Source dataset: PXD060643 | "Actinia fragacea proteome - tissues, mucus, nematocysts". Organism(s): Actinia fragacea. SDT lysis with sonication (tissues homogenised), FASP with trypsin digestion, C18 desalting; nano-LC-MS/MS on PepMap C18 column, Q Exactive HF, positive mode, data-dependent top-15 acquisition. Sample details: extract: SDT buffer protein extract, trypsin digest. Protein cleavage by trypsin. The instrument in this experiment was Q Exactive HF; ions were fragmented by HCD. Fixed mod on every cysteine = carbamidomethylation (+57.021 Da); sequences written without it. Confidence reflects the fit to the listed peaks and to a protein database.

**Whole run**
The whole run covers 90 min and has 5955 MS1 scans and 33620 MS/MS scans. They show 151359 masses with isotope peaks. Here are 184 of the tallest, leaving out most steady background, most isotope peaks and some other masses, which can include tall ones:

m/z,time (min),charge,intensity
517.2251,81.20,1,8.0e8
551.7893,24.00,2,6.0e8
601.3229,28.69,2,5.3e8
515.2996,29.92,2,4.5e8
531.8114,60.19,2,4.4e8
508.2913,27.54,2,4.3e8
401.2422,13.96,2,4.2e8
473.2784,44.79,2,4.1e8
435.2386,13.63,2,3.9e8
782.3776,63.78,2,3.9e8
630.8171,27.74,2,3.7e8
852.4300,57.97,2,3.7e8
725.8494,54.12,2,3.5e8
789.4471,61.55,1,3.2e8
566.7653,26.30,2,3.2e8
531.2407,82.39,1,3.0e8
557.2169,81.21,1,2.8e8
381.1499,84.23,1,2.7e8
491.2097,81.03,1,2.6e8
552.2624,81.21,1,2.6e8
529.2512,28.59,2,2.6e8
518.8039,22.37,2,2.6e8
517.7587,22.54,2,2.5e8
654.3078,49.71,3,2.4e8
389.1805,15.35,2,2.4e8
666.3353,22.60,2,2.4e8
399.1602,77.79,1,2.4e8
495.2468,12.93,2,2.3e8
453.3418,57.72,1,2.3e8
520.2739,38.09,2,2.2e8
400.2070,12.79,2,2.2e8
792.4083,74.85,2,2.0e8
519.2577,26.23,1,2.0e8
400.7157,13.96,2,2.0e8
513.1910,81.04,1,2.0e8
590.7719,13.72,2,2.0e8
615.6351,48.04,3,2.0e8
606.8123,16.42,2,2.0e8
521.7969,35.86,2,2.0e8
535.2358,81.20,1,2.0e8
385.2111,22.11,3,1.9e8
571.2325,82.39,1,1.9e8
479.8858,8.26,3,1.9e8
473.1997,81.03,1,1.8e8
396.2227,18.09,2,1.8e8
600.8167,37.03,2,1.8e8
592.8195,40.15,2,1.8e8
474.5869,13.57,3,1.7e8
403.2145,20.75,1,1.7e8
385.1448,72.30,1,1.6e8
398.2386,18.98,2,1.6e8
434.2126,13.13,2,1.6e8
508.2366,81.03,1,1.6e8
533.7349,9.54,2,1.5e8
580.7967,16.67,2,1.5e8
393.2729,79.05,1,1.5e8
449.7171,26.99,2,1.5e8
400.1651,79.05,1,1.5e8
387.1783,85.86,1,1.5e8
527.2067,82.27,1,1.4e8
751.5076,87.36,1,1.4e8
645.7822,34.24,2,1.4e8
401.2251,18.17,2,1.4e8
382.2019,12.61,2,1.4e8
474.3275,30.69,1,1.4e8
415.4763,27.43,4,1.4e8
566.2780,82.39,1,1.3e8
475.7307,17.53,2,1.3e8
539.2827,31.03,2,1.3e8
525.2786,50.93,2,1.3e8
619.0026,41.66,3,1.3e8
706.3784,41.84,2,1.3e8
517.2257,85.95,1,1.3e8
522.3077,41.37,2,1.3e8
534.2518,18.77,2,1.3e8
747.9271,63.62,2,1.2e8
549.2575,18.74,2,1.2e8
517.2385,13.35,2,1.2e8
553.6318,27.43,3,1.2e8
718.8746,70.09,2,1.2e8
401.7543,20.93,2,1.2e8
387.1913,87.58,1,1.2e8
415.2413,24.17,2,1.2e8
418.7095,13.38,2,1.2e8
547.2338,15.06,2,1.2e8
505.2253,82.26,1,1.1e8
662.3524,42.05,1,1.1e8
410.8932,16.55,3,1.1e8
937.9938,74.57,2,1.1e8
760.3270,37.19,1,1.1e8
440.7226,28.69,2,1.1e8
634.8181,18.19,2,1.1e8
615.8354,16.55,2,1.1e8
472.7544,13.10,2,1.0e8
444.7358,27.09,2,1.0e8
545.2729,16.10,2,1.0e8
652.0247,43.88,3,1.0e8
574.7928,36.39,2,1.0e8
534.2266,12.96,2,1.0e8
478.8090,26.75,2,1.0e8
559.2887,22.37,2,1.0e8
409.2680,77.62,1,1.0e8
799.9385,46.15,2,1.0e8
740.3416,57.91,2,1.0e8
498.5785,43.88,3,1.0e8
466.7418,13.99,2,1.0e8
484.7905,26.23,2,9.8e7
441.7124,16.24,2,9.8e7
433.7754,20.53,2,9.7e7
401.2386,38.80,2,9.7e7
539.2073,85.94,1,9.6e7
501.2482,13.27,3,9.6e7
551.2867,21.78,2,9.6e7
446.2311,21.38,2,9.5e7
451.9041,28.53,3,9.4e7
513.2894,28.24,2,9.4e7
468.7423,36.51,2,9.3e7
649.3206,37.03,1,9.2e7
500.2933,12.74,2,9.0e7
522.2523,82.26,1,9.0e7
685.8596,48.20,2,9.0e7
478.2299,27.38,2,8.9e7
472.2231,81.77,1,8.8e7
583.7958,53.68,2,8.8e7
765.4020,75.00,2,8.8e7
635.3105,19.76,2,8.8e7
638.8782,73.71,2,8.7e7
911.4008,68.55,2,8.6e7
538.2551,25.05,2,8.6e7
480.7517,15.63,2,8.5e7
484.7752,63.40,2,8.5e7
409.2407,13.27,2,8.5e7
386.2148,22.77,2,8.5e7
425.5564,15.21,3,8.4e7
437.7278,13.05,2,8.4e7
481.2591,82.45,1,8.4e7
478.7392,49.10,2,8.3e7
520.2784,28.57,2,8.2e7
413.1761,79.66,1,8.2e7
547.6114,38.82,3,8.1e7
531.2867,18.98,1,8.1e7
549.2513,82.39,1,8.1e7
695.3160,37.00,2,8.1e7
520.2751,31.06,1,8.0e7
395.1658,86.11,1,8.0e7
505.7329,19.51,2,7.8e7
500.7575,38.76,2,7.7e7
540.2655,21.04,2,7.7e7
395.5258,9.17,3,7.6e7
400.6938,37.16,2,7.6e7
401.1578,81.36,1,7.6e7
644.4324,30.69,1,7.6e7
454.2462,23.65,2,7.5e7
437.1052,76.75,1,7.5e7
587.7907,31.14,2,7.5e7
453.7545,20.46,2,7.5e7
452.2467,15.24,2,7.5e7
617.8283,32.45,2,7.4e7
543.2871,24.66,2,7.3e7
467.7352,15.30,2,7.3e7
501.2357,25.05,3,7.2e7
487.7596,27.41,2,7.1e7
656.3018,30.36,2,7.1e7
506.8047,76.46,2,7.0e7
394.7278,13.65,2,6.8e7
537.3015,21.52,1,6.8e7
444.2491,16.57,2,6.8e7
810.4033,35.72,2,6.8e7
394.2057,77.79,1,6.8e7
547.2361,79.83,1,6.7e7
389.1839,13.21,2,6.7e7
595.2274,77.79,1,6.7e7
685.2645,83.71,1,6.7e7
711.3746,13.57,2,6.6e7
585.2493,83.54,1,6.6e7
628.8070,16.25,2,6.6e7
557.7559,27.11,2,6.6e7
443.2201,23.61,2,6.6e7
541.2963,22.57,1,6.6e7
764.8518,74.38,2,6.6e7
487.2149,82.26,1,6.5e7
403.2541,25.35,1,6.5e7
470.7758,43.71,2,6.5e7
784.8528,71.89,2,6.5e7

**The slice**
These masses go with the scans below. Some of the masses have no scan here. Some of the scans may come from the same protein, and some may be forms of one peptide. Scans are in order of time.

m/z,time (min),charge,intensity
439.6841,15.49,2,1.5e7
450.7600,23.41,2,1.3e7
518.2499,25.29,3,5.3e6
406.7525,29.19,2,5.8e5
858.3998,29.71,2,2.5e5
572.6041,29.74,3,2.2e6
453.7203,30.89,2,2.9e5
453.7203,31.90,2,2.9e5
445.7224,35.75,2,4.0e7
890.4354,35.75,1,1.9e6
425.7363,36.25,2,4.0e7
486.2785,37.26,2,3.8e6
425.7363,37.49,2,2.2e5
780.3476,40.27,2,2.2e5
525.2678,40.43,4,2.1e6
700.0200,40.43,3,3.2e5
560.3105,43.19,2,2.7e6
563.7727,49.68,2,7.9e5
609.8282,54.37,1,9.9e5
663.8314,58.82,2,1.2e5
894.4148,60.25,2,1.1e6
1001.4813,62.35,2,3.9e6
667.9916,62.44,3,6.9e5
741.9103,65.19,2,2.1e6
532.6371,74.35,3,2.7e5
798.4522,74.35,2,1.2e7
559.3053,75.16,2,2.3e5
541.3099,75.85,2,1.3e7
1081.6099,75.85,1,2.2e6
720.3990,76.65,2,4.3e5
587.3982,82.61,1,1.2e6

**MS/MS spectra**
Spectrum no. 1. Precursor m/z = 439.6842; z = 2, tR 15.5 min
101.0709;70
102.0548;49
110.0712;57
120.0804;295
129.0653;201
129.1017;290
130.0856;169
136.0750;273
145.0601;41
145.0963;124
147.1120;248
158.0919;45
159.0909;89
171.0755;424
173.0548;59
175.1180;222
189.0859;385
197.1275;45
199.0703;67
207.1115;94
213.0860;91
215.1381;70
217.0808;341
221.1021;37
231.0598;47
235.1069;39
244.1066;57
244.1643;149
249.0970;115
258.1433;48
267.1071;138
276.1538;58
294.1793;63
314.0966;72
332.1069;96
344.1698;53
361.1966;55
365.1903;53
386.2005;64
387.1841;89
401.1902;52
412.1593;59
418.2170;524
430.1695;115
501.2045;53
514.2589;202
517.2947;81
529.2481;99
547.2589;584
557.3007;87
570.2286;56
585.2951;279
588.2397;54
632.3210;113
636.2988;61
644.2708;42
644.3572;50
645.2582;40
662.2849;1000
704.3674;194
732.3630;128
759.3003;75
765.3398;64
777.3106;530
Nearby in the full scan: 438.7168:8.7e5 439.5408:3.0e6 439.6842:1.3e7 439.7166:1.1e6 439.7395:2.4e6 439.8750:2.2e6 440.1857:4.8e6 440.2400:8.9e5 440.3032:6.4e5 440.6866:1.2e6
Fragment assignments: y5 = 662.2849; y4 = 547.2589; y6 = 777.3106; y3 = 418.2170; a2 = 189.0859; b2 = 217.0808; y1 = 175.1180; y4-H2O = 529.2481; b3 = 332.1069; immonium W = 159.0909; y6-H2O = 759.3003; b3-H2O = 314.0966; b2-H2O = 199.0703; int GW = 244.1066; y2 = 361.1966; y2-NH3 = 344.1698; y3-NH3 = 401.1902; immonium E = 102.0548; int DD = 231.0598; y1-NH3 = 158.0919; y5-H2O = 644.2708; y5-NH3 = 645.2582
Ranked matches:
1) TDDEGWR, probability 0.99

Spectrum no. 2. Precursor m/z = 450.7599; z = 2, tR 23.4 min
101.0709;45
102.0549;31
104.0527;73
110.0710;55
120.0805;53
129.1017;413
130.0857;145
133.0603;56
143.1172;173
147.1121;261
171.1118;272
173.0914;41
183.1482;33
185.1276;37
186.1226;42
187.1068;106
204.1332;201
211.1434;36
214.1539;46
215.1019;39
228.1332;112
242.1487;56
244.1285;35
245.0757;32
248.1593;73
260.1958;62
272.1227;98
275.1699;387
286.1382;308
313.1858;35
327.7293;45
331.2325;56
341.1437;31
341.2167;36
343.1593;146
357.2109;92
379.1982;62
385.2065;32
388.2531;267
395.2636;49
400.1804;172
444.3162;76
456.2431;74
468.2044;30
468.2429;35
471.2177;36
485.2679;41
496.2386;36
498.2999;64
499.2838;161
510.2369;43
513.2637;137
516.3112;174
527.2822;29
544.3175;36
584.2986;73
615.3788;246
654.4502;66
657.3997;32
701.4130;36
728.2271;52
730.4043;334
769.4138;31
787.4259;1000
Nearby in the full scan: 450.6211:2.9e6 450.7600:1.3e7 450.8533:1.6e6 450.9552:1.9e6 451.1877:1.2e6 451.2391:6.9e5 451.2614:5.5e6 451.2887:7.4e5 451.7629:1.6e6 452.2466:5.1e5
Fragment assignments: y8 = 787.4259; y1-H2O = 129.1017; y3 = 275.1699; y7 = 730.4043; b3 = 286.1382; b2 = 171.1118; y4 = 388.2531; y1 = 147.1121; y6 = 615.3788; y2 = 204.1332; y5 = 516.3112; a2 = 143.1172; int GDVQ = 400.1804; y5-NH3 = 499.2838; int DVQ = 343.1593; y1-NH3 = 130.0857; b5 = 513.2637; int VQ = 228.1332; y2-NH3 = 187.1068; int GDV = 272.1227; a4 = 357.2109; int DVQI = 456.2431; int QI = 242.1487; int QI-CO = 214.1539; immonium Q = 101.0709; y2-H2O = 186.1226; a5 = 485.2679; int DV = 215.1019; int IA = 185.1276; int VQI = 341.2167; b5-NH3 = 496.2386; int QIA = 313.1858; b4 = 385.2065; y8-H2O = 769.4138
Ranked matches:
1) LGDVQIAGK, probability 0.99

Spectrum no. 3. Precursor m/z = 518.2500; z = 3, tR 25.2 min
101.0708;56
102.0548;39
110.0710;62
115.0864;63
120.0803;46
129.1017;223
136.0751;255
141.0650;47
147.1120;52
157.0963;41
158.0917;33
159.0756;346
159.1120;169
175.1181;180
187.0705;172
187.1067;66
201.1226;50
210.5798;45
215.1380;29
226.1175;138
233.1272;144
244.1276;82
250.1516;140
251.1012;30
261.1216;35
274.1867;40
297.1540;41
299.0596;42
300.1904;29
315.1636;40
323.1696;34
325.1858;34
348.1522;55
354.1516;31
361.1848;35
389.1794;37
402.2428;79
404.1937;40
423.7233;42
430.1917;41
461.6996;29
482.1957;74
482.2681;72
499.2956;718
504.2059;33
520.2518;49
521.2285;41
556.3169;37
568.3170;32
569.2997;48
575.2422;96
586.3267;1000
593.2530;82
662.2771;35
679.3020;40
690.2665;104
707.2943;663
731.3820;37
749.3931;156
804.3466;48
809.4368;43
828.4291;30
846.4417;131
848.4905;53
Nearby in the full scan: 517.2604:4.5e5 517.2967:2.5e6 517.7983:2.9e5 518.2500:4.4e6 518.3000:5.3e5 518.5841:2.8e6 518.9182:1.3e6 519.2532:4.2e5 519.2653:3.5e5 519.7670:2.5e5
Fragment assignments: y5 = 586.3267; y4 = 499.2956; b6 = 707.2943; a2 = 159.0756; immonium Y = 136.0751; y1 = 175.1181; b2 = 187.0705; y6 = 749.3931; int PY-CO = 233.1272; y4++ = 250.1516; int PQ = 226.1175; y7 = 846.4417; b6-NH3 = 690.2665; b5-H2O = 575.2422; b5 = 593.2530; int DK = 244.1276; y3 = 402.2428; y4-NH3 = 482.2681; immonium Q = 101.0708; int PYS = 348.1522; y5-NH3 = 569.2997; b7 = 804.3466; y7++ = 423.7233; int DKYN = 521.2285; b4 = 430.1917; a6 = 679.3020; y2 = 274.1867; int ADK = 315.1636; y6-H2O = 731.3820; int PY = 261.1216; int PQV = 325.1858; y1-NH3 = 158.0917; y5-H2O = 568.3170; b6++ = 354.1516; y7-H2O = 828.4291; int YS = 251.1012
Ranked matches:
1) DADKYNPYSPQVR, probability 0.99

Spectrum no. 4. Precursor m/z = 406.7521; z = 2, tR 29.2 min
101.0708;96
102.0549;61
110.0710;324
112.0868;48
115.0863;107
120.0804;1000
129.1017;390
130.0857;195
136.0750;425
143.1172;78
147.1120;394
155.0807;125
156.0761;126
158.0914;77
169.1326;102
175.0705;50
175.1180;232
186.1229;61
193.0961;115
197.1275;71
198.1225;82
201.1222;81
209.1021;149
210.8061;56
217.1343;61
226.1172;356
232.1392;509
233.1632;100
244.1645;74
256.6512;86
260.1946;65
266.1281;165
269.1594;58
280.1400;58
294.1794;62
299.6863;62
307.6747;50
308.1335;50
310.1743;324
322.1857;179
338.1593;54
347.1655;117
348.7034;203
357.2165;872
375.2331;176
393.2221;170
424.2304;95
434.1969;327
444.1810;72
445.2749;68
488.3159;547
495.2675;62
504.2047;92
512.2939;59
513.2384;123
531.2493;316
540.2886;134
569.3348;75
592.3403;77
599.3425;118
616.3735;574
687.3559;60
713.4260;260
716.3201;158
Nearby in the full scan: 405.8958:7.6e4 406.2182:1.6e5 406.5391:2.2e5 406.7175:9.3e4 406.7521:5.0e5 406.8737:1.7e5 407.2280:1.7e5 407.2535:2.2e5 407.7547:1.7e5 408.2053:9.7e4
Fragment assignments: y6++ = 357.2165; y5 = 616.3735; y4 = 488.3159; y6 = 713.4260; y1 = 175.1180; y6-NH3++ = 348.7034; y3 = 375.2331; y5-NH3 = 599.3425; a2 = 169.1326; immonium Q = 101.0708; y1-NH3 = 158.0914; b2 = 197.1275; y5-H2O++ = 299.6863; immonium R-NH3 = 112.0868
Ranked matches:
1) VPQISIR, probability 0.98

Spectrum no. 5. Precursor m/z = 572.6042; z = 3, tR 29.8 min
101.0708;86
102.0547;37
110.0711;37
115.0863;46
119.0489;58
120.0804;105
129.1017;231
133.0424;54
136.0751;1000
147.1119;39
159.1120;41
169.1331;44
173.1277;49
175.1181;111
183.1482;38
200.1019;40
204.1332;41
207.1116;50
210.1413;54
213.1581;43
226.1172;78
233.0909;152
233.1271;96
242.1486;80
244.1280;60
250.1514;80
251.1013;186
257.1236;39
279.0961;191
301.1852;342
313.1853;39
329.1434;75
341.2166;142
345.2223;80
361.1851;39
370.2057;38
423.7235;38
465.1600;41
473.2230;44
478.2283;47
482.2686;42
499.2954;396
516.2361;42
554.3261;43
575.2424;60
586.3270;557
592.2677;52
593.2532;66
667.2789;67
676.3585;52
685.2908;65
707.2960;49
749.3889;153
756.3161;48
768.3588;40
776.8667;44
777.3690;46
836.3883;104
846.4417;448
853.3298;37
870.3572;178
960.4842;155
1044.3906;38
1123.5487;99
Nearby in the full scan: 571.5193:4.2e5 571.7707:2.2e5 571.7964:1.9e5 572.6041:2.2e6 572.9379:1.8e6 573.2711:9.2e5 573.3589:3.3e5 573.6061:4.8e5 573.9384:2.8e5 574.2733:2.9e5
Compared with scan 3, the neutral mass is about 163.06 Da heavier. Recurring here: that scan's y1, y4, y4++, y5, y6, y7 and y7++. Shifted by that mass: scan 3's b4 to 593.2532 (b5 here), b5 to 756.3161 (b6 here), b6 to 870.3572 (b7 here).
Fragment assignments: immonium Y = 136.0751; y5 = 586.3270; y7 = 846.4417; y4 = 499.2954; b2 = 279.0961; a2 = 251.1013; b7 = 870.3572; y8 = 960.4842; y6 = 749.3889; y1 = 175.1181; y9 = 1123.5487; immonium Q = 101.0708; y4++ = 250.1514; int PQ = 226.1172; b5 = 593.2532; b5-H2O = 575.2424; int DK = 244.1280; b6 = 756.3161; int ADKY = 478.2283; y13++ isotope = 777.3690; y13++ = 776.8667; y4-NH3 = 482.2686; b4 = 465.1600; y13-NH3++ = 768.3588; y7++ = 423.7235; b7-NH3 = 853.3298
Ranked matches:
1) YDADKYNPYSPQVR, probability 0.99

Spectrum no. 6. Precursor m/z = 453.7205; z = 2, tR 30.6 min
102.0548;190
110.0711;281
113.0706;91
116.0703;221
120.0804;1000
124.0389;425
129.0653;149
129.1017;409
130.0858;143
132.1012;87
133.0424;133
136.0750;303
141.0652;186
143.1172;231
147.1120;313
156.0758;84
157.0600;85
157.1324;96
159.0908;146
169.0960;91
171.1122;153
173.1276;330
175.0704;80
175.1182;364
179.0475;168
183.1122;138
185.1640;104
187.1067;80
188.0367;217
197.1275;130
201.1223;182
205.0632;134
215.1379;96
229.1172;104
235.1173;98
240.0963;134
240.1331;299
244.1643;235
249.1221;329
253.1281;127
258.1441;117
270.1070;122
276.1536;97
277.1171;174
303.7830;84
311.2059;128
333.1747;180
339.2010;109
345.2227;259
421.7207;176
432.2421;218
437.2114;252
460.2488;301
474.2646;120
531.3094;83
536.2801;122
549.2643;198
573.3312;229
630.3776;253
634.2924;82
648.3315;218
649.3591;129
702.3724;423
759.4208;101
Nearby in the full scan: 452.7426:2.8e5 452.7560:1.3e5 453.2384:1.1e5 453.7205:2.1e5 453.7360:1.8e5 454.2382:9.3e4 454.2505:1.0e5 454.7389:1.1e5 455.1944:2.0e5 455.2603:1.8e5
Fragment assignments: y6 = 702.3724; y1 = 175.1182; y4 = 460.2488; y3 = 345.2227; y5 = 573.3312; immonium E = 102.0548; b2-CH4SO = 141.0652; parent-CH4SO++ = 421.7207; b2 = 205.0632; b3-CH4SO = 270.1070
Ranked matches:
1) GM[Oxidation]EIDLGR, probability 0.90

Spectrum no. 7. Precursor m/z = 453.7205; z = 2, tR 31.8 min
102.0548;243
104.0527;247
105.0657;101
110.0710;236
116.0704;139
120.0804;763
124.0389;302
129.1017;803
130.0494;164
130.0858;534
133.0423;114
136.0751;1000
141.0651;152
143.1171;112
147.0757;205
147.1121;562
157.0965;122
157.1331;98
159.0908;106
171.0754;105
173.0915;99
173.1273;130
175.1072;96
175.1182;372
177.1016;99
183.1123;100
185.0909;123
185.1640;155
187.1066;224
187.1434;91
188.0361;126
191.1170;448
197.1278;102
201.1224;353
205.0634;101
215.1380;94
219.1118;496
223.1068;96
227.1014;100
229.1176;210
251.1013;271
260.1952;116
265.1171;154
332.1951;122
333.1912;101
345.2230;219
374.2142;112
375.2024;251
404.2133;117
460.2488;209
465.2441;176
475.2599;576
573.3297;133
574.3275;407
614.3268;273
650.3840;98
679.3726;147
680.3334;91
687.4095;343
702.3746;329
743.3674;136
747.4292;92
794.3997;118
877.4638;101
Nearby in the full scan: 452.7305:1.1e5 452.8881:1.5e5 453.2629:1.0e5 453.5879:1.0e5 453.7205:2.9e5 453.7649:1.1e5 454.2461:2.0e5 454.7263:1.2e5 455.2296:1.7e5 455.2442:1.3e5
The same precursor as scan 6. Recurring here: that scan's b2, y1, y3, y4, y5 and y6.
Fragment assignments: y1 = 175.1182; y6 = 702.3746; immonium M = 104.0527; immonium E = 102.0548; y3 = 345.2230; y4 = 460.2488; b2-CH4SO = 141.0651; y5 = 573.3297; b2 = 205.0634
Ranked matches:
1) GM[Oxidation]EIDLGR, probability 0.90

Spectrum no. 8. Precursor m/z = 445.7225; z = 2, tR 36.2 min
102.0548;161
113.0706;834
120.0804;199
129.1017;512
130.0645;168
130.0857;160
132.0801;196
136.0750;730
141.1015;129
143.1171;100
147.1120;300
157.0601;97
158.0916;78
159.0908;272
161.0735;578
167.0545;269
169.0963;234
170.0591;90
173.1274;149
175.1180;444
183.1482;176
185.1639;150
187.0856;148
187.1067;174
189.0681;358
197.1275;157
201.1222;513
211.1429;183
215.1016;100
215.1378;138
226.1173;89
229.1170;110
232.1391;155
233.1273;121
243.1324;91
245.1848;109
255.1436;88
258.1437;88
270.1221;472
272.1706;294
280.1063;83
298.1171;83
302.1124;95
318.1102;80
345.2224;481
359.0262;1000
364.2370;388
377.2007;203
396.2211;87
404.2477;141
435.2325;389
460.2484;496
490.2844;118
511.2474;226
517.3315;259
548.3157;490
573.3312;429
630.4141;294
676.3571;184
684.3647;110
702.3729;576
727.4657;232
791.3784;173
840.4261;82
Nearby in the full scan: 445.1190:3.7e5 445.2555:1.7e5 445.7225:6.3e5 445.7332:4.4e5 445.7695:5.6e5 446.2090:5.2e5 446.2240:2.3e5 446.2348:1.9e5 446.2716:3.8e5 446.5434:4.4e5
Against scan 6, this peptide measures about 16.00 Da lighter. The peaks in common include that scan's y1, y3, y4, y5 and y6. Moved by the same mass: that scan's b2 to 189.0681.
Fragment assignments: a2 = 161.0735; y6 = 702.3729; y4 = 460.2484; y3 = 345.2224; y1 = 175.1180; y5 = 573.3312; b2 = 189.0681; immonium E = 102.0548; y2 = 232.1391; y6-H2O = 684.3647; b3 = 318.1102; y1-NH3 = 158.0916
Ranked matches:
1) GMEIDLGR, probability 0.99
Likely also present: YPLISAVK, charge 2, m/z 445.77; its peaks: y1 = 147.1120; y4 = 404.2477; y5 = 517.3315; y6 = 630.4141; y7 = 727.4657

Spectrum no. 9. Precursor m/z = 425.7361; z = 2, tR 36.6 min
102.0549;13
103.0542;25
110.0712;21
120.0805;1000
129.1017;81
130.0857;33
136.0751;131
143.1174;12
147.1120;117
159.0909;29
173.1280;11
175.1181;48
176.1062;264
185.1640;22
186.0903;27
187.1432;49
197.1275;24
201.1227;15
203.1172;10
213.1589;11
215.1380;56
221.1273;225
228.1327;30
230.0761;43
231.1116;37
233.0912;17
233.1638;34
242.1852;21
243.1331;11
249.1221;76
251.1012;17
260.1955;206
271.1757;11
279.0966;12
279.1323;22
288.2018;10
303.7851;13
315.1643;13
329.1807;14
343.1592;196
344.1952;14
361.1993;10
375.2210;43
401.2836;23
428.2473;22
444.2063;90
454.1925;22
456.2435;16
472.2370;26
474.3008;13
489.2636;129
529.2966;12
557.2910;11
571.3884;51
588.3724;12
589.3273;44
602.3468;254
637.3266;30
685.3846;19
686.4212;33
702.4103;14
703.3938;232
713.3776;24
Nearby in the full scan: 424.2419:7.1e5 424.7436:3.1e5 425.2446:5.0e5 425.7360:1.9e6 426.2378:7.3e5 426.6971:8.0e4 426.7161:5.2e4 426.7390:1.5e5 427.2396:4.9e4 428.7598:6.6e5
Fragment assignments: immonium F = 120.0805; y5 = 602.3468; y6 = 703.3938; a2 = 221.1273; y2 = 260.1955; int IND = 343.1592; y4 = 489.2636; y1 = 147.1120; int TIND = 444.2063; y1-H2O = 129.1017; b2 = 249.1221; int TI = 215.1380; int TI-CO = 187.1432; int ND = 230.0761; y3 = 375.2210; b2-H2O = 231.1116; y1-NH3 = 130.0857; int IN = 228.1327; y4-NH3 = 472.2370; int TI-H2O = 197.1275; y2-H2O = 242.1852; y6-H2O = 685.3846; int INDI = 456.2435; int TIN = 329.1807; b3-H2O = 344.1952
Ranked matches:
1) FTINDIK, probability 0.99

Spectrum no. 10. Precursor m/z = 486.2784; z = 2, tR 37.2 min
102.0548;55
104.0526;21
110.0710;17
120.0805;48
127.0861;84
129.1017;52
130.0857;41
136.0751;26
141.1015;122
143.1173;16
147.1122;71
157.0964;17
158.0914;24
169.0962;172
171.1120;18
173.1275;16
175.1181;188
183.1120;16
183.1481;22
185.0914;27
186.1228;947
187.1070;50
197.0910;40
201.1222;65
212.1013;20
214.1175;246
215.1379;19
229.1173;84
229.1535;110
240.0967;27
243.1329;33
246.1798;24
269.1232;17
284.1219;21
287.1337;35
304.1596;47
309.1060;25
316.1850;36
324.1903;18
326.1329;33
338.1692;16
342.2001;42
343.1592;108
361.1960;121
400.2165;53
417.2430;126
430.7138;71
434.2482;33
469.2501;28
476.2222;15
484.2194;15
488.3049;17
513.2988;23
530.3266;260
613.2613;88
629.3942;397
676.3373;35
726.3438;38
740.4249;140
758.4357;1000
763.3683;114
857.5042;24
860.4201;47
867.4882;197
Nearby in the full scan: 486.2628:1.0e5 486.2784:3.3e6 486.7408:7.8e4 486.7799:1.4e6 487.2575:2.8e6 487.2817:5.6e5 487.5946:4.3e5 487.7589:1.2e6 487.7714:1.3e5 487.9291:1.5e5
Fragment assignments: y6 = 758.4357; a2 = 186.1228; y5 = 629.3942; y4 = 530.3266; b2 = 214.1175; y1 = 175.1181; y6-H2O = 740.4249; y3 = 417.2430; b3 = 343.1592; int VE = 229.1173; int VE-CO = 201.1222; immonium E = 102.0548; y3-NH3 = 400.2165; y2 = 304.1596; int EVL = 342.2001; b2-NH3 = 197.0910; y2-NH3 = 287.1337; int LE = 243.1329; b3-NH3 = 326.1329; y7 = 857.5042; y1-NH3 = 158.0914; y4-NH3 = 513.2988; int LE-CO = 215.1379; int EVL-H2O = 324.1903
Ranked matches:
1) NVEVLLER, probability 0.99

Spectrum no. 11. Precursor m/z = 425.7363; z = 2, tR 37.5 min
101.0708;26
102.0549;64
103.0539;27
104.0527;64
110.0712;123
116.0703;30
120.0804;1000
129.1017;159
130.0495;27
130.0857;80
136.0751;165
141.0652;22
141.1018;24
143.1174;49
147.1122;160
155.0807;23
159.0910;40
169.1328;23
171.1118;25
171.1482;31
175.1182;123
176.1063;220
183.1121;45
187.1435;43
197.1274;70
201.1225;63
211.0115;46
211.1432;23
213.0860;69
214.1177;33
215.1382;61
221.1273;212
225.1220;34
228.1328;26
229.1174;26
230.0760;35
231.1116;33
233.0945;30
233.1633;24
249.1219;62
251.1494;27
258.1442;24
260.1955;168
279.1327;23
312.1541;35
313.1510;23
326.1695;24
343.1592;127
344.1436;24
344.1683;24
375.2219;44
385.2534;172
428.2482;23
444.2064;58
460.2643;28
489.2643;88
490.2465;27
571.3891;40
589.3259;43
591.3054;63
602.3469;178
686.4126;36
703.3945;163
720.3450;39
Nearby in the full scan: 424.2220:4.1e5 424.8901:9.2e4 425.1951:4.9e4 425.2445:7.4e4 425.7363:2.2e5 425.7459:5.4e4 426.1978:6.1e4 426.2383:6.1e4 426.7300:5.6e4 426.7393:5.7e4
Same precursor as scan 9. The peaks in common include scan 9's b2, y1, y2, y3, y4, y5 and y6.
Fragment assignments: immonium F = 120.0804; a2 = 221.1273; y5 = 602.3469; y2 = 260.1955; y6 = 703.3945; y1 = 147.1122; y1-H2O = 129.1017; int IND = 343.1592; y4 = 489.2643; y1-NH3 = 130.0857; int TI-H2O = 197.1274; int DI-CO = 201.1225; b2 = 249.1219; int TI = 215.1382; int TIND = 444.2064; y3 = 375.2219; int TI-CO = 187.1435; int ND = 230.0760; b2-H2O = 231.1116; int IN = 228.1328; int DI = 229.1174
Ranked matches:
1) FTINDIK, probability 0.99

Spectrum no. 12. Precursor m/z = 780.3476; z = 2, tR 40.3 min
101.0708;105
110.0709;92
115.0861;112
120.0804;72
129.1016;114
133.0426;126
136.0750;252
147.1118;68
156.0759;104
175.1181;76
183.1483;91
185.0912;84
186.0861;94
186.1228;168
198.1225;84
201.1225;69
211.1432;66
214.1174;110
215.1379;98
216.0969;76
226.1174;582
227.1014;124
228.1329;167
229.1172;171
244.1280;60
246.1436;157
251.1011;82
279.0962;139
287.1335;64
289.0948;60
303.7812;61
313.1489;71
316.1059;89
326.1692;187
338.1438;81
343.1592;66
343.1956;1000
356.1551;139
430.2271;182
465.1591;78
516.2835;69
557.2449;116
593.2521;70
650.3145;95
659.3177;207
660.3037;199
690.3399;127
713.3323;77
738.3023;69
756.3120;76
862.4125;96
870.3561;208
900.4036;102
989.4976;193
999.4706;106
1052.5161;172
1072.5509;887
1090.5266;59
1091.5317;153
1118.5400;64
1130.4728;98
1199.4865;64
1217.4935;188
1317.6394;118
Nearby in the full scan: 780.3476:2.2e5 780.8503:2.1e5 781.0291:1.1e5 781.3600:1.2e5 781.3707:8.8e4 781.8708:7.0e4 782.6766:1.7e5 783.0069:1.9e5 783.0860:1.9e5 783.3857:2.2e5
Relative to scan 5, this peptide measures about 156.11 Da lighter. Recurring here: scan 5's b2, b4, b5, b6 and b7. Shifted by that mass: scan 5's y5 to 430.2271 (y4 here), y7 to 690.3399 (y6 here).
Fragment assignments: y3 = 343.1956; immonium Y = 136.0750; b7 = 870.3561; b10 = 1217.4935; y3-NH3 = 326.1692; y4 = 430.2271; y2-NH3 = 229.1172; y2-H2O = 228.1329; y2 = 246.1436; b2 = 279.0962; y6 = 690.3399; immonium Q = 101.0708; b9 = 1130.4728; a2 = 251.1011; b4 = 465.1591; b6 = 756.3120; int SPQ = 313.1489; b5 = 593.2521; b6-H2O = 738.3023; b10-H2O = 1199.4865
Ranked matches:
1) YDADKYNPYSPQV, probability 0.99

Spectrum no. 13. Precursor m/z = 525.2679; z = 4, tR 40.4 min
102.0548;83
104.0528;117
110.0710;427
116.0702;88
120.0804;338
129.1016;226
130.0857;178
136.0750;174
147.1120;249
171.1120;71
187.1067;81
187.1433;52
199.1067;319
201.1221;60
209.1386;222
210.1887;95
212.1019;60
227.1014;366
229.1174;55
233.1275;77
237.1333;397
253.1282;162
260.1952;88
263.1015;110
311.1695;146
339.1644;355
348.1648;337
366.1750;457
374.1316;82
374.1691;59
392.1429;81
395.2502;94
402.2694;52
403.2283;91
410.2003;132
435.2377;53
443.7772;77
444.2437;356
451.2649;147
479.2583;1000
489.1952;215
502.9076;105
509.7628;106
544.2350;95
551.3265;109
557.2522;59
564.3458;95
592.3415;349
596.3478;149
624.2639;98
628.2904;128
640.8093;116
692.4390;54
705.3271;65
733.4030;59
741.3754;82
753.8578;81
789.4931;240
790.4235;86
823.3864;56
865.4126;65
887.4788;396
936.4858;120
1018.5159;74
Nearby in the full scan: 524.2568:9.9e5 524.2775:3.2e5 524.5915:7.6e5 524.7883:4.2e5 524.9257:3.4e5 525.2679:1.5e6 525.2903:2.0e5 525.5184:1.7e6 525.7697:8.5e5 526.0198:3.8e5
Fragment assignments: b4 = 479.2583; b3 = 366.1750; immonium H = 110.0710; b2 = 237.1333; y9 = 887.4788; int PE = 227.1014; y9++ = 444.2437; b5 = 592.3415; immonium F = 120.0804; b3-H2O = 348.1648; int PE-CO = 199.1067; y1 = 147.1120; y1-H2O = 129.1016; a2 = 209.1386; int PEFD = 489.1952; y1-NH3 = 130.0857; y6 = 596.3478; a4 = 451.2649; immonium M = 104.0528; y12++ = 640.8093; int FD = 263.1015; y10++ = 509.7628; y14+++ = 502.9076; a5 = 564.3458; y2 = 260.1952; y8 = 790.4235; immonium E = 102.0548; int EFD-H2O = 374.1316; y14++ = 753.8578; int EFD = 392.1429; y10 = 1018.5159; y13++ = 705.3271; int VE-CO = 201.1221; int PGHGHA = 557.2522; int PEF = 374.1691; y7 = 733.4030; int VE = 229.1174; y4 = 402.2694
Ranked matches:
1) HVEIIPEFDMPGHGHAAIK, probability 0.99

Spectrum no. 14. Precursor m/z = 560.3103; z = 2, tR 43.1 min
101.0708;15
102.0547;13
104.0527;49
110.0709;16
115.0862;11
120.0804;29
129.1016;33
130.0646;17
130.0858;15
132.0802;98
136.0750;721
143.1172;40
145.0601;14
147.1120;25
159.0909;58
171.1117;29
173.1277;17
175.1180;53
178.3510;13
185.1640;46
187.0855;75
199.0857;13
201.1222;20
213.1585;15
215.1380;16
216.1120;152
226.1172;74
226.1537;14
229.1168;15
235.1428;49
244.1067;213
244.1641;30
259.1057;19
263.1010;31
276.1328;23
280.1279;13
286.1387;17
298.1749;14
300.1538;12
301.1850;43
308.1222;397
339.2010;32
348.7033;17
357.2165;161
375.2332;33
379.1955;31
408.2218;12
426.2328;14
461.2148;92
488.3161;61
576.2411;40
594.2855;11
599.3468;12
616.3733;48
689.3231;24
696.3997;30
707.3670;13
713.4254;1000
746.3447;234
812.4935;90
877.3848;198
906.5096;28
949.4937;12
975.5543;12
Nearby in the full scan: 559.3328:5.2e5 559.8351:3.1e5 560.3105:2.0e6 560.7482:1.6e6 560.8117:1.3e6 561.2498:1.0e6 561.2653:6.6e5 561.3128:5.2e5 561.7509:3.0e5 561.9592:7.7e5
Against scan 4, the neutral mass is about 307.12 Da heavier. Shared peaks include scan 4's y1, y3, y4, y5, y6 and y6++.
Fragment assignments: y6 = 713.4254; immonium Y = 136.0750; b3 = 308.1222; y6++ = 357.2165; y7 = 812.4935; int PQ = 226.1172; y4 = 488.3161; y1 = 175.1180; y5 = 616.3733; y3 = 375.2332; int PQI = 339.2010; y6-NH3 = 696.3997; int IS = 201.1222; y6-NH3++ = 348.7033; int IS-CO = 173.1277; immonium Q = 101.0708; b2 = 145.0601; int PQIS = 426.2328; a3 = 280.1279; y8 = 975.5543; y5-NH3 = 599.3468
Ranked matches:
1) SGYVPQISIR, probability 0.99

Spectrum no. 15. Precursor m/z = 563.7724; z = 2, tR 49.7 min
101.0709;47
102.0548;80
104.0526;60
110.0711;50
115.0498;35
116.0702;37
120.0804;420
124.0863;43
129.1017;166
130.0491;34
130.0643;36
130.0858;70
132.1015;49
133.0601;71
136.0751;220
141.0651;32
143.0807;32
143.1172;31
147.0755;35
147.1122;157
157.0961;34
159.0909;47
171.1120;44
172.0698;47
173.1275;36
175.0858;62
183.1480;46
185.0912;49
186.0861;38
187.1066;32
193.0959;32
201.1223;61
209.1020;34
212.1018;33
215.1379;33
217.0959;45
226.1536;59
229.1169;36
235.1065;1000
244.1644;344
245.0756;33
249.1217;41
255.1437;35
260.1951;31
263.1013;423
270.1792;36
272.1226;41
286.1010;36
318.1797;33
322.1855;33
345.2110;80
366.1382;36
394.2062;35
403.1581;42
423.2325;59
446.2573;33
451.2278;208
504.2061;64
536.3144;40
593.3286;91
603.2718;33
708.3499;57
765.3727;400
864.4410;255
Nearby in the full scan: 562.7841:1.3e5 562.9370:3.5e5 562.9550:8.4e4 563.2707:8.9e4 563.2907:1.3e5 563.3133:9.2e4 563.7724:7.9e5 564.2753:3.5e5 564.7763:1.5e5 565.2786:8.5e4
Fragment assignments: a2 = 235.1065; b2 = 263.1013; immonium F = 120.0804; y7 = 765.3727; y2 = 244.1644; y8 = 864.4410; y1-H2O = 129.1017; y1 = 147.1122; y5 = 593.3286; y3 = 345.2110; y1-NH3 = 130.0858; y2-H2O = 226.1536; y6 = 708.3499; int VGD = 272.1226; int FT = 249.1217; int VG = 157.0961; y4 = 446.2573
Ranked matches:
1) DFVGDFTTPK, probability 0.99

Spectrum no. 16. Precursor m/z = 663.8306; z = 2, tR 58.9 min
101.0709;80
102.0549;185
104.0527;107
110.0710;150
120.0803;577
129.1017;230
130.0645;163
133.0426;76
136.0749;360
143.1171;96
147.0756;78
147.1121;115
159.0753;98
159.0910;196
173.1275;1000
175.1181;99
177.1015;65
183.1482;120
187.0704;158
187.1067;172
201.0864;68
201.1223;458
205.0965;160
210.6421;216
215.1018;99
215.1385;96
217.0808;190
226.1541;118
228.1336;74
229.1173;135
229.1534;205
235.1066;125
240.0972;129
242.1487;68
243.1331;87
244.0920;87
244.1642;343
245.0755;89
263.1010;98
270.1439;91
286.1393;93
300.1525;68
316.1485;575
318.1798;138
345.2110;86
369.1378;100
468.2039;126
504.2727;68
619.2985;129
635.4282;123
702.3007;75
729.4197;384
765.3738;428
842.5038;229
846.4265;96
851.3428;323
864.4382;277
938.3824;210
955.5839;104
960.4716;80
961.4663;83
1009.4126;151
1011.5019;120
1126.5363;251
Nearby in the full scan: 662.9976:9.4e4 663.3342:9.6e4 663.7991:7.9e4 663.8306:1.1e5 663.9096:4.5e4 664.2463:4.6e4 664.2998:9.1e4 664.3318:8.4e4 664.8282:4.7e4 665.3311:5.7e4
Against scan 15, the neutral mass is about 200.12 Da heavier. The peaks in common include that scan's y1, y2, y3, y7 and y8.
Fragment assignments: a2 = 173.1275; immonium F = 120.0803; b3 = 316.1485; b2 = 201.1223; y7 = 765.3738; y2 = 244.1642; y8 = 864.4382; y10 = 1126.5363; y1-H2O = 129.1017; y9 = 1011.5019; y2-H2O = 226.1541; y1 = 147.1121; y8-H2O = 846.4265; y3 = 345.2110; int TTP = 300.1525
Ranked matches:
1) SLDFVGDFTTPK, probability 0.99

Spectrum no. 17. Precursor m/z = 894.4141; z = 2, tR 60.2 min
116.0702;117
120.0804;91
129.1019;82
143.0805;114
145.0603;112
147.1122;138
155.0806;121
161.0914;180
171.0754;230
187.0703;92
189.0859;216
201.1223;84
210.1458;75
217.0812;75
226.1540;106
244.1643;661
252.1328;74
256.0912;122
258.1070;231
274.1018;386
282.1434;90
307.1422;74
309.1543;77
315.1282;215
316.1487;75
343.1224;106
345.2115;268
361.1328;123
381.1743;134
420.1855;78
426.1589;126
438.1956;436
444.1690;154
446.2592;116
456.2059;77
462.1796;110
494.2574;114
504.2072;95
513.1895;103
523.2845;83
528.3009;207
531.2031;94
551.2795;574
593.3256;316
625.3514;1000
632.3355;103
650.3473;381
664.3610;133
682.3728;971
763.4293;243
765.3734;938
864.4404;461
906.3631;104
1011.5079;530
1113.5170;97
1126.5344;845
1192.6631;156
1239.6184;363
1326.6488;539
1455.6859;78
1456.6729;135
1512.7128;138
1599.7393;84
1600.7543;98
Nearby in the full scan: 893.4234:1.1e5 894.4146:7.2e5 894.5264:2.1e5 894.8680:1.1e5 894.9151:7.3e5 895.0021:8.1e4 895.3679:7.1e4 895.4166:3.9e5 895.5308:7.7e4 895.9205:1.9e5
Against scan 16, the neutral mass is about 461.17 Da heavier. Shared peaks include scan 16's y1, y2, y3, y7, y8, y9 and y10.
Fragment assignments: y7 = 765.3734; y10 = 1126.5344; y2 = 244.1643; y12 = 1326.6488; y9 = 1011.5079; y8 = 864.4404; int SGE = 274.1018; y11 = 1239.6184; y5 = 593.3256; y3 = 345.2115; b3-H2O = 258.1070; b2-H2O = 171.0754; b2 = 189.0859; b4-H2O = 315.1282; a2 = 161.0914; b5-H2O = 444.1690; y14 = 1512.7128; y1 = 147.1122; int SGES = 361.1328; int SGE-H2O = 256.0912; y4 = 446.2592; int SG = 145.0603; b5 = 462.1796; y2-H2O = 226.1540; y15 isotope = 1600.7543; b6-H2O = 531.2031; int GE = 187.0703; immonium F = 120.0804; int SL = 201.1223; y15 = 1599.7393; y1-H2O = 129.1019; y13 = 1455.6859; int SLD = 316.1487; int ES = 217.0812
Ranked matches:
1) STSGESLDFVGDFTTPK, probability 0.98

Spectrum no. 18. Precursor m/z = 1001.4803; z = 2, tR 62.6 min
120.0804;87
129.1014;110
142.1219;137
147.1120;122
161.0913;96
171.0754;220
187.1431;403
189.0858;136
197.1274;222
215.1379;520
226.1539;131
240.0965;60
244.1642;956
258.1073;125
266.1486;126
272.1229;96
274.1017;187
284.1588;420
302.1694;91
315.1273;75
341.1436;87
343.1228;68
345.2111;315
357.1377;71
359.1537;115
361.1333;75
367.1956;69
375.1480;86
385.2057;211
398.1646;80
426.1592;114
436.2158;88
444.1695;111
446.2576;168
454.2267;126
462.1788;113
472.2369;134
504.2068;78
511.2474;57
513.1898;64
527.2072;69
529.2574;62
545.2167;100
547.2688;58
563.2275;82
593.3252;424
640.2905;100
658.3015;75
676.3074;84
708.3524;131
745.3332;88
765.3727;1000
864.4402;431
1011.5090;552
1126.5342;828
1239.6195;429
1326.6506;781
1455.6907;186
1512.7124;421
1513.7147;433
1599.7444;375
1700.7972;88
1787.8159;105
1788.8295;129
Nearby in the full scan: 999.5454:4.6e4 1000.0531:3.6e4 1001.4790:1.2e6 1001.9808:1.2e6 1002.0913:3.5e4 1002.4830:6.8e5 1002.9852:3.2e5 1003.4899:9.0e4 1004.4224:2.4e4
Against scan 17, the neutral mass is about 214.13 Da heavier. The peaks in common include scan 17's y8, y9, y10, y11, y12, y13, y14 and y15. Shifted by that mass: scan 17's b5 to 676.3074 (b7 here).
Fragment assignments: y7 = 765.3727; y2 = 244.1642; y10 = 1126.5342; y12 = 1326.6506; y9 = 1011.5090; b2 = 215.1379; y14 isotope = 1513.7147; y8 = 864.4402; y11 = 1239.6195; y5 = 593.3252; y14 = 1512.7124; b3-H2O = 284.1588; a2 = 187.1431; y15 = 1599.7444; y3 = 345.2111; b2-H2O = 197.1274; int TS-H2O = 171.0754; b4-H2O = 385.2057; int SGE = 274.1017; y13 = 1455.6907; y4 = 446.2576; int TS = 189.0858; b5-H2O = 472.2369; y2-H2O = 226.1539; y6 = 708.3524; y17 isotope = 1788.8295; y1 = 147.1120; y1-H2O = 129.1014; y17 = 1787.8159; int TS-CO = 161.0913; int VGD = 272.1229; b3 = 302.1694; y16 = 1700.7972; b8-H2O = 745.3332; immonium F = 120.0804; int TSGE = 375.1480; b7 = 676.3074; b7-H2O = 658.3015; int SGES = 361.1333; b6-H2O = 529.2574; b6 = 547.2688
Ranked matches:
1) ITSTSGESLDFVGDFTTPK, probability 0.99

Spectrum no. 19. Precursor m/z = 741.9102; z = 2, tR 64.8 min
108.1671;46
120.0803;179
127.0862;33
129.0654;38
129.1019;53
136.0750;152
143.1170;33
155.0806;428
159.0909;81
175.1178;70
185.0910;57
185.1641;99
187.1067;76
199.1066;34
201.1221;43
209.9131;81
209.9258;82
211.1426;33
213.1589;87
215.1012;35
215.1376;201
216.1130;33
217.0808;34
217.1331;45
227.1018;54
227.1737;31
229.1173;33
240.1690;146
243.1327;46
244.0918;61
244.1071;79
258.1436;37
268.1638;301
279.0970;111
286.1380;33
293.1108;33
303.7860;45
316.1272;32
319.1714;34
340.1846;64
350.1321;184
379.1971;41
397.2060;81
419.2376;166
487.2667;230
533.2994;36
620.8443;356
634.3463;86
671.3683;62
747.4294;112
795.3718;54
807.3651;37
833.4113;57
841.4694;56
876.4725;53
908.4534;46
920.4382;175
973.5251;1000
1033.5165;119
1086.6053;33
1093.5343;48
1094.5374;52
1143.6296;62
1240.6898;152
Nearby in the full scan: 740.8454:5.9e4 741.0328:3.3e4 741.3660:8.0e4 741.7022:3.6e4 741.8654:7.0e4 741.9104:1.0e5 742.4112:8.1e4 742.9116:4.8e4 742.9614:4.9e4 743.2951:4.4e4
Fragment assignments: y9 = 973.5251; int PG = 155.0806; y12++ = 620.8443; int IPG = 268.1638; y9++ = 487.2667; a2 = 215.1376; y12 = 1240.6898; y7 = 747.4294; y6 = 634.3463; b4 = 397.2060; y1 = 175.1178; b3 = 340.1846; y11 = 1143.6296; int PE = 227.1018; y8 = 876.4725; b2 = 243.1327; b4-H2O = 379.1971; int IGS = 258.1436; y5 = 533.2994; int PE-CO = 199.1066; y3 = 319.1714; y10 = 1086.6053; int PG-CO = 127.0862; int IP = 211.1426
Ranked matches:
1) EIPGLPELTTIGSR, probability 0.99

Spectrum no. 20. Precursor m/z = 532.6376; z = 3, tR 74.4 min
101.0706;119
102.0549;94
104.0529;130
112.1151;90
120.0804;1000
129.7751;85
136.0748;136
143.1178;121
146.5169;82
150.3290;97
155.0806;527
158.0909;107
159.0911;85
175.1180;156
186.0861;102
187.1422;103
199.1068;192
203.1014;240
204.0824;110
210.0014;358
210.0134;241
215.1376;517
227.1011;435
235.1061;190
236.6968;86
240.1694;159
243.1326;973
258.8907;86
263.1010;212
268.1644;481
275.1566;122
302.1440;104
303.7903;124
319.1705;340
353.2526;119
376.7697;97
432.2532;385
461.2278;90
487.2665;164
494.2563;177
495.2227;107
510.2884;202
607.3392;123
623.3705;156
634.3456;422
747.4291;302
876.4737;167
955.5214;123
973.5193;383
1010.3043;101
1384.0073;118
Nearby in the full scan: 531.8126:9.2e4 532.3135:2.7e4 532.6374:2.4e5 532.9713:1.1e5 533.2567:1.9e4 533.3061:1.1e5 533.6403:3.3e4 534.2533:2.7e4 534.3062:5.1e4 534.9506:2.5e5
Compared with scan 19, this peptide measures about 113.09 Da heavier. Recurring here: scan 19's y1, y3, y6, y7, y8, y9 and y9++. Shifted by that mass: scan 19's b4 to 510.2884 (b5 here).
Fragment assignments: b2 = 243.1326; int PG = 155.0806; a2 = 215.1376; int IPG = 268.1644; int PE = 227.1011; y6 = 634.3456; y4 = 432.2532; y9 = 973.5193; y3 = 319.1705; y7 = 747.4291; int TT = 203.1014; b5 = 510.2884; int PE-CO = 199.1068; int PGLPE = 494.2563; y8 = 876.4737; y9++ = 487.2665; b6 = 623.3705; y1 = 175.1180; int PGLPEL = 607.3392; y9-H2O = 955.5214; y1-NH3 = 158.0909; y3-NH3 = 302.1440; immonium E = 102.0549
Ranked matches:
1) LEIPGLPELTTIGSR, probability 0.99

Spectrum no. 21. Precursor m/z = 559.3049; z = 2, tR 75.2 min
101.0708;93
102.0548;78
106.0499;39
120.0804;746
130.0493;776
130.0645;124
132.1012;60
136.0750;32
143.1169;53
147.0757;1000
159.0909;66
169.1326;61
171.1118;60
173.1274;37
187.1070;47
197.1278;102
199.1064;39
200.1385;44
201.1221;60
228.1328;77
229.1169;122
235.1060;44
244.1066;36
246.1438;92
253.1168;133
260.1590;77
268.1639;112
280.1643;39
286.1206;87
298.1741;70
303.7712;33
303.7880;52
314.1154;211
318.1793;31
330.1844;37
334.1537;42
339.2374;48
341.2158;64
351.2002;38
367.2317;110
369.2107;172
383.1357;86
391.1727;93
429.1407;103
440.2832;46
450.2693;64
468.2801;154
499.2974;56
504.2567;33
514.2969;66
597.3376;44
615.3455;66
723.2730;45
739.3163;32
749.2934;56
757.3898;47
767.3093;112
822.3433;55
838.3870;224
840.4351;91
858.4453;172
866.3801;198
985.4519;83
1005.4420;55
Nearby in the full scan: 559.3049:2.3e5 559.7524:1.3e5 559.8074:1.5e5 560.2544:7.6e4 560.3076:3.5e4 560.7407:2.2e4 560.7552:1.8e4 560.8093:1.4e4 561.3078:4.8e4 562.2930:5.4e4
Fragment assignments: y1 = 147.0757; y1-NH3 = 130.0493; immonium F = 120.0804; b8 = 858.4453; b4 = 369.2107; b5 = 468.2801; int PVA = 268.1639; int PVAV = 367.2317; int PV = 197.1278; immonium Q = 101.0708; int FWG = 391.1727; b8-H2O = 840.4351; y2 = 260.1590; b3 = 298.1741; b6 = 615.3455; immonium W = 159.0909; int PVAVF = 514.2969; b5-H2O = 450.2693; a4 = 341.2158; int PV-CO = 169.1326; a2 = 171.1118; a5 = 440.2832; b6-H2O = 597.3376; int FW = 334.1537; b3-H2O = 280.1643; b2 = 199.1064; b4-H2O = 351.2002; int WG = 244.1066; int AVFW = 504.2567; int AVF = 318.1793
Ranked matches:
1) TPVAVFWGIQ, probability 0.99

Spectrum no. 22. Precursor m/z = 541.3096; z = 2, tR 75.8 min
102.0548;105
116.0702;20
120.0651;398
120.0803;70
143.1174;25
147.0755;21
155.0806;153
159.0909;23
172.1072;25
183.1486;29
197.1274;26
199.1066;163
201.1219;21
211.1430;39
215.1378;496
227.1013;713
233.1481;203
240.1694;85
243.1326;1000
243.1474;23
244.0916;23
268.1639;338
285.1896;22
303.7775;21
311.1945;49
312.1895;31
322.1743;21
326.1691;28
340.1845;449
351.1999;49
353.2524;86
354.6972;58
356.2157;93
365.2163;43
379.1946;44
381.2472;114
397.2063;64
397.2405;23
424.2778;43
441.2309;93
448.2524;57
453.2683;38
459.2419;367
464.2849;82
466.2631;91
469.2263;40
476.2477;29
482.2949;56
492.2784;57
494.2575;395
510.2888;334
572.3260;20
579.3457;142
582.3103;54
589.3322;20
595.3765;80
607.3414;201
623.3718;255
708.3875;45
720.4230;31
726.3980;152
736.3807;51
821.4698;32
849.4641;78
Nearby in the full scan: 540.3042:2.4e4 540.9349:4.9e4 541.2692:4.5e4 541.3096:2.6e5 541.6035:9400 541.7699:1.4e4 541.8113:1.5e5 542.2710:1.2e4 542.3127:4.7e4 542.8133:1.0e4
Relative to scan 20, this peptide measures about 514.29 Da lighter. Shared peaks include that scan's b2, b5 and b6. Shifted by that mass: that scan's y7 to 233.1481 (y2 here), y9 to 459.2419 (y4 here).
Fragment assignments: b2 = 243.1326; int PE = 227.1013; a2 = 215.1378; int EIP = 340.1845; y1 = 120.0651; int PGLPE = 494.2575; y4 = 459.2419; int IPG = 268.1639; b5 = 510.2888; b6 = 623.3718; y2 = 233.1481; int PGLPEL = 607.3414; int PE-CO = 199.1066; int PG = 155.0806; y7 = 726.3980; int IPGL = 381.2472; y1-H2O = 102.0548; y4-H2O = 441.2309; b3 = 356.2157; a6 = 595.3765; b8 = 849.4641; int EIPG = 397.2063; b5-H2O = 492.2784; a5 = 482.2949; y7-H2O = 708.3875; int PGLP = 365.2163; int IP = 211.1430; b4 = 453.2683; y8-H2O = 821.4698; b7 = 720.4230; int IP-CO = 183.1486; int EIP-H2O = 322.1743; y5 = 572.3260
Ranked matches:
1) LEIPGLPELT, probability 0.99

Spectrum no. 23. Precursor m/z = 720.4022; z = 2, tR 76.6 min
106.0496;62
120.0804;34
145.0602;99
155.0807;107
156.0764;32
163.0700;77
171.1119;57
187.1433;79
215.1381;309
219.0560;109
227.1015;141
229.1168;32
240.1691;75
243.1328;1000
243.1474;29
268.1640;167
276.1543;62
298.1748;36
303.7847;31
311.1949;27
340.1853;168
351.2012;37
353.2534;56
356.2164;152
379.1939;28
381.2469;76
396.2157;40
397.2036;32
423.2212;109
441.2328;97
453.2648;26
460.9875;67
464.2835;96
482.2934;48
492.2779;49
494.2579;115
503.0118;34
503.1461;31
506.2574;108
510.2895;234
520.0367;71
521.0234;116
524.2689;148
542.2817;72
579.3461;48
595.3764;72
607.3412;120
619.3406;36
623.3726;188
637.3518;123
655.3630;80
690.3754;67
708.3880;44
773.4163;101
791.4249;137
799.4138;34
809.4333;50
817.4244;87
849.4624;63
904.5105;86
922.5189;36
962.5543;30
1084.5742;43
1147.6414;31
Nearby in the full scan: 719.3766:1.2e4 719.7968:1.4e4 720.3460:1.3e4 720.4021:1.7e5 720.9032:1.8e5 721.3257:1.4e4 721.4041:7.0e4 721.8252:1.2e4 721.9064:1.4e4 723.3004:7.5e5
Compared with scan 20, the neutral mass is about 156.10 Da lighter. Shared peaks include that scan's b2, b5 and b6. Shifted by that mass: that scan's y3 to 163.0700 (y2 here), y4 to 276.1543 (y3 here), y9 to 817.4244 (y8 here).
Fragment assignments: b2 = 243.1328; a2 = 215.1381; b5 = 510.2895; b6 = 623.3726; int EIP = 340.1853; int IPG = 268.1640; b3 = 356.2164; int PE = 227.1015; int PGLPEL = 607.3412; int PGLPE = 494.2579; int PG = 155.0807; y2-H2O = 145.0602; int PELT = 441.2328; y8 = 817.4244; int PELTTI = 655.3630; y2 = 163.0700; int IPGL = 381.2469; int PELTT = 542.2817; a6 = 595.3764; b8 = 849.4624; y3 = 276.1543; y1 = 106.0496; int GL = 171.1119; b5-H2O = 492.2779; a5 = 482.2934; y11 = 1084.5742; y8-H2O = 799.4138; int EIPG = 397.2036; b9 = 962.5543; b4 = 453.2648
Ranked matches:
1) LEIPGLPELTTIGS, probability 0.99

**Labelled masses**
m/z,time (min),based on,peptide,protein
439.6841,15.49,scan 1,TDDEGWR,beta-N-acetylhexosaminidase (A0A6P8IF06)
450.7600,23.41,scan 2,LGDVQIAGK,beta-N-acetylhexosaminidase (A0A6P8IF06)
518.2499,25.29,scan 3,DADKYNPYSPQVR,beta-N-acetylhexosaminidase (A0A6P8IF06)
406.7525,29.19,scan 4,VPQISIR,beta-N-acetylhexosaminidase (A0A6P8IF06)
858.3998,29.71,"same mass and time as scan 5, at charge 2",YDADKYNPYSPQVR,beta-N-acetylhexosaminidase (A0A6P8IF06)
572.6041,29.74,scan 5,YDADKYNPYSPQVR,beta-N-acetylhexosaminidase (A0A6P8IF06)
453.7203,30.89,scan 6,GM[Oxidation]EIDLGR,beta-N-acetylhexosaminidase (A0A6P8IF06)
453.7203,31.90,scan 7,GM[Oxidation]EIDLGR,beta-N-acetylhexosaminidase (A0A6P8IF06)
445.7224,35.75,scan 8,GMEIDLGR,beta-N-acetylhexosaminidase (A0A6P8IF06)
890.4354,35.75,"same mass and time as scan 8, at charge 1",GMEIDLGR,beta-N-acetylhexosaminidase (A0A6P8IF06)
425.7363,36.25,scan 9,FTINDIK,beta-N-acetylhexosaminidase (A0A6P8IF06)
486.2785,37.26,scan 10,NVEVLLER,beta-N-acetylhexosaminidase (A0A6P8IF06)
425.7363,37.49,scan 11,FTINDIK,beta-N-acetylhexosaminidase (A0A6P8IF06)
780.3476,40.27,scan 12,YDADKYNPYSPQV,beta-N-acetylhexosaminidase (A0A6P8IF06)
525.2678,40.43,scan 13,HVEIIPEFDMPGHGHAAIK,beta-N-acetylhexosaminidase (A0A6P8IF06)
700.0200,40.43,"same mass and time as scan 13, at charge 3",HVEIIPEFDMPGHGHAAIK,beta-N-acetylhexosaminidase (A0A6P8IF06)
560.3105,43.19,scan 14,SGYVPQISIR,beta-N-acetylhexosaminidase (A0A6P8IF06)
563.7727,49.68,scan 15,DFVGDFTTPK,beta-N-acetylhexosaminidase (A0A6P8IF06)
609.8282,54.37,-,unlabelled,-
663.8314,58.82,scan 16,SLDFVGDFTTPK,beta-N-acetylhexosaminidase (A0A6P8IF06)
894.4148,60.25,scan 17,STSGESLDFVGDFTTPK,beta-N-acetylhexosaminidase (A0A6P8IF06)
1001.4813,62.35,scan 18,ITSTSGESLDFVGDFTTPK,beta-N-acetylhexosaminidase (A0A6P8IF06)
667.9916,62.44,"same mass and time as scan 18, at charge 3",ITSTSGESLDFVGDFTTPK,beta-N-acetylhexosaminidase (A0A6P8IF06)
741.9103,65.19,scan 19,EIPGLPELTTIGSR,beta-N-acetylhexosaminidase (A0A6P8IF06)
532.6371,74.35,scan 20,LEIPGLPELTTIGSR,beta-N-acetylhexosaminidase (A0A6P8IF06)
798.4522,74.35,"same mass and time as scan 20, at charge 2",LEIPGLPELTTIGSR,beta-N-acetylhexosaminidase (A0A6P8IF06)
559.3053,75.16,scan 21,TPVAVFWGIQ,beta-N-acetylhexosaminidase (A0A6P8IF06)
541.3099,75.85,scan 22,LEIPGLPELT,beta-N-acetylhexosaminidase (A0A6P8IF06)
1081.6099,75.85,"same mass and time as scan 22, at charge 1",LEIPGLPELT,beta-N-acetylhexosaminidase (A0A6P8IF06)
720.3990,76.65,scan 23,LEIPGLPELTTIGS,beta-N-acetylhexosaminidase (A0A6P8IF06)
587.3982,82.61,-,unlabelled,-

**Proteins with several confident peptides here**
- Scans 1, 2, 3, 4, 5, 6, 7, 8, 9, 10, 11, 12, 13, 14, 15, 16, 17, 18, 19, 20, 21, 22 and 23: 20 peptides of beta-N-acetylhexosaminidase (LOC116300351, A0A6P8IF06, Actinia tenebrosa). These scans cover residues 158-176, 181-201, 270-278, 289-296, 303-312, 320-329, 338-345, 373-394 and 439-457 of its 1791 residues.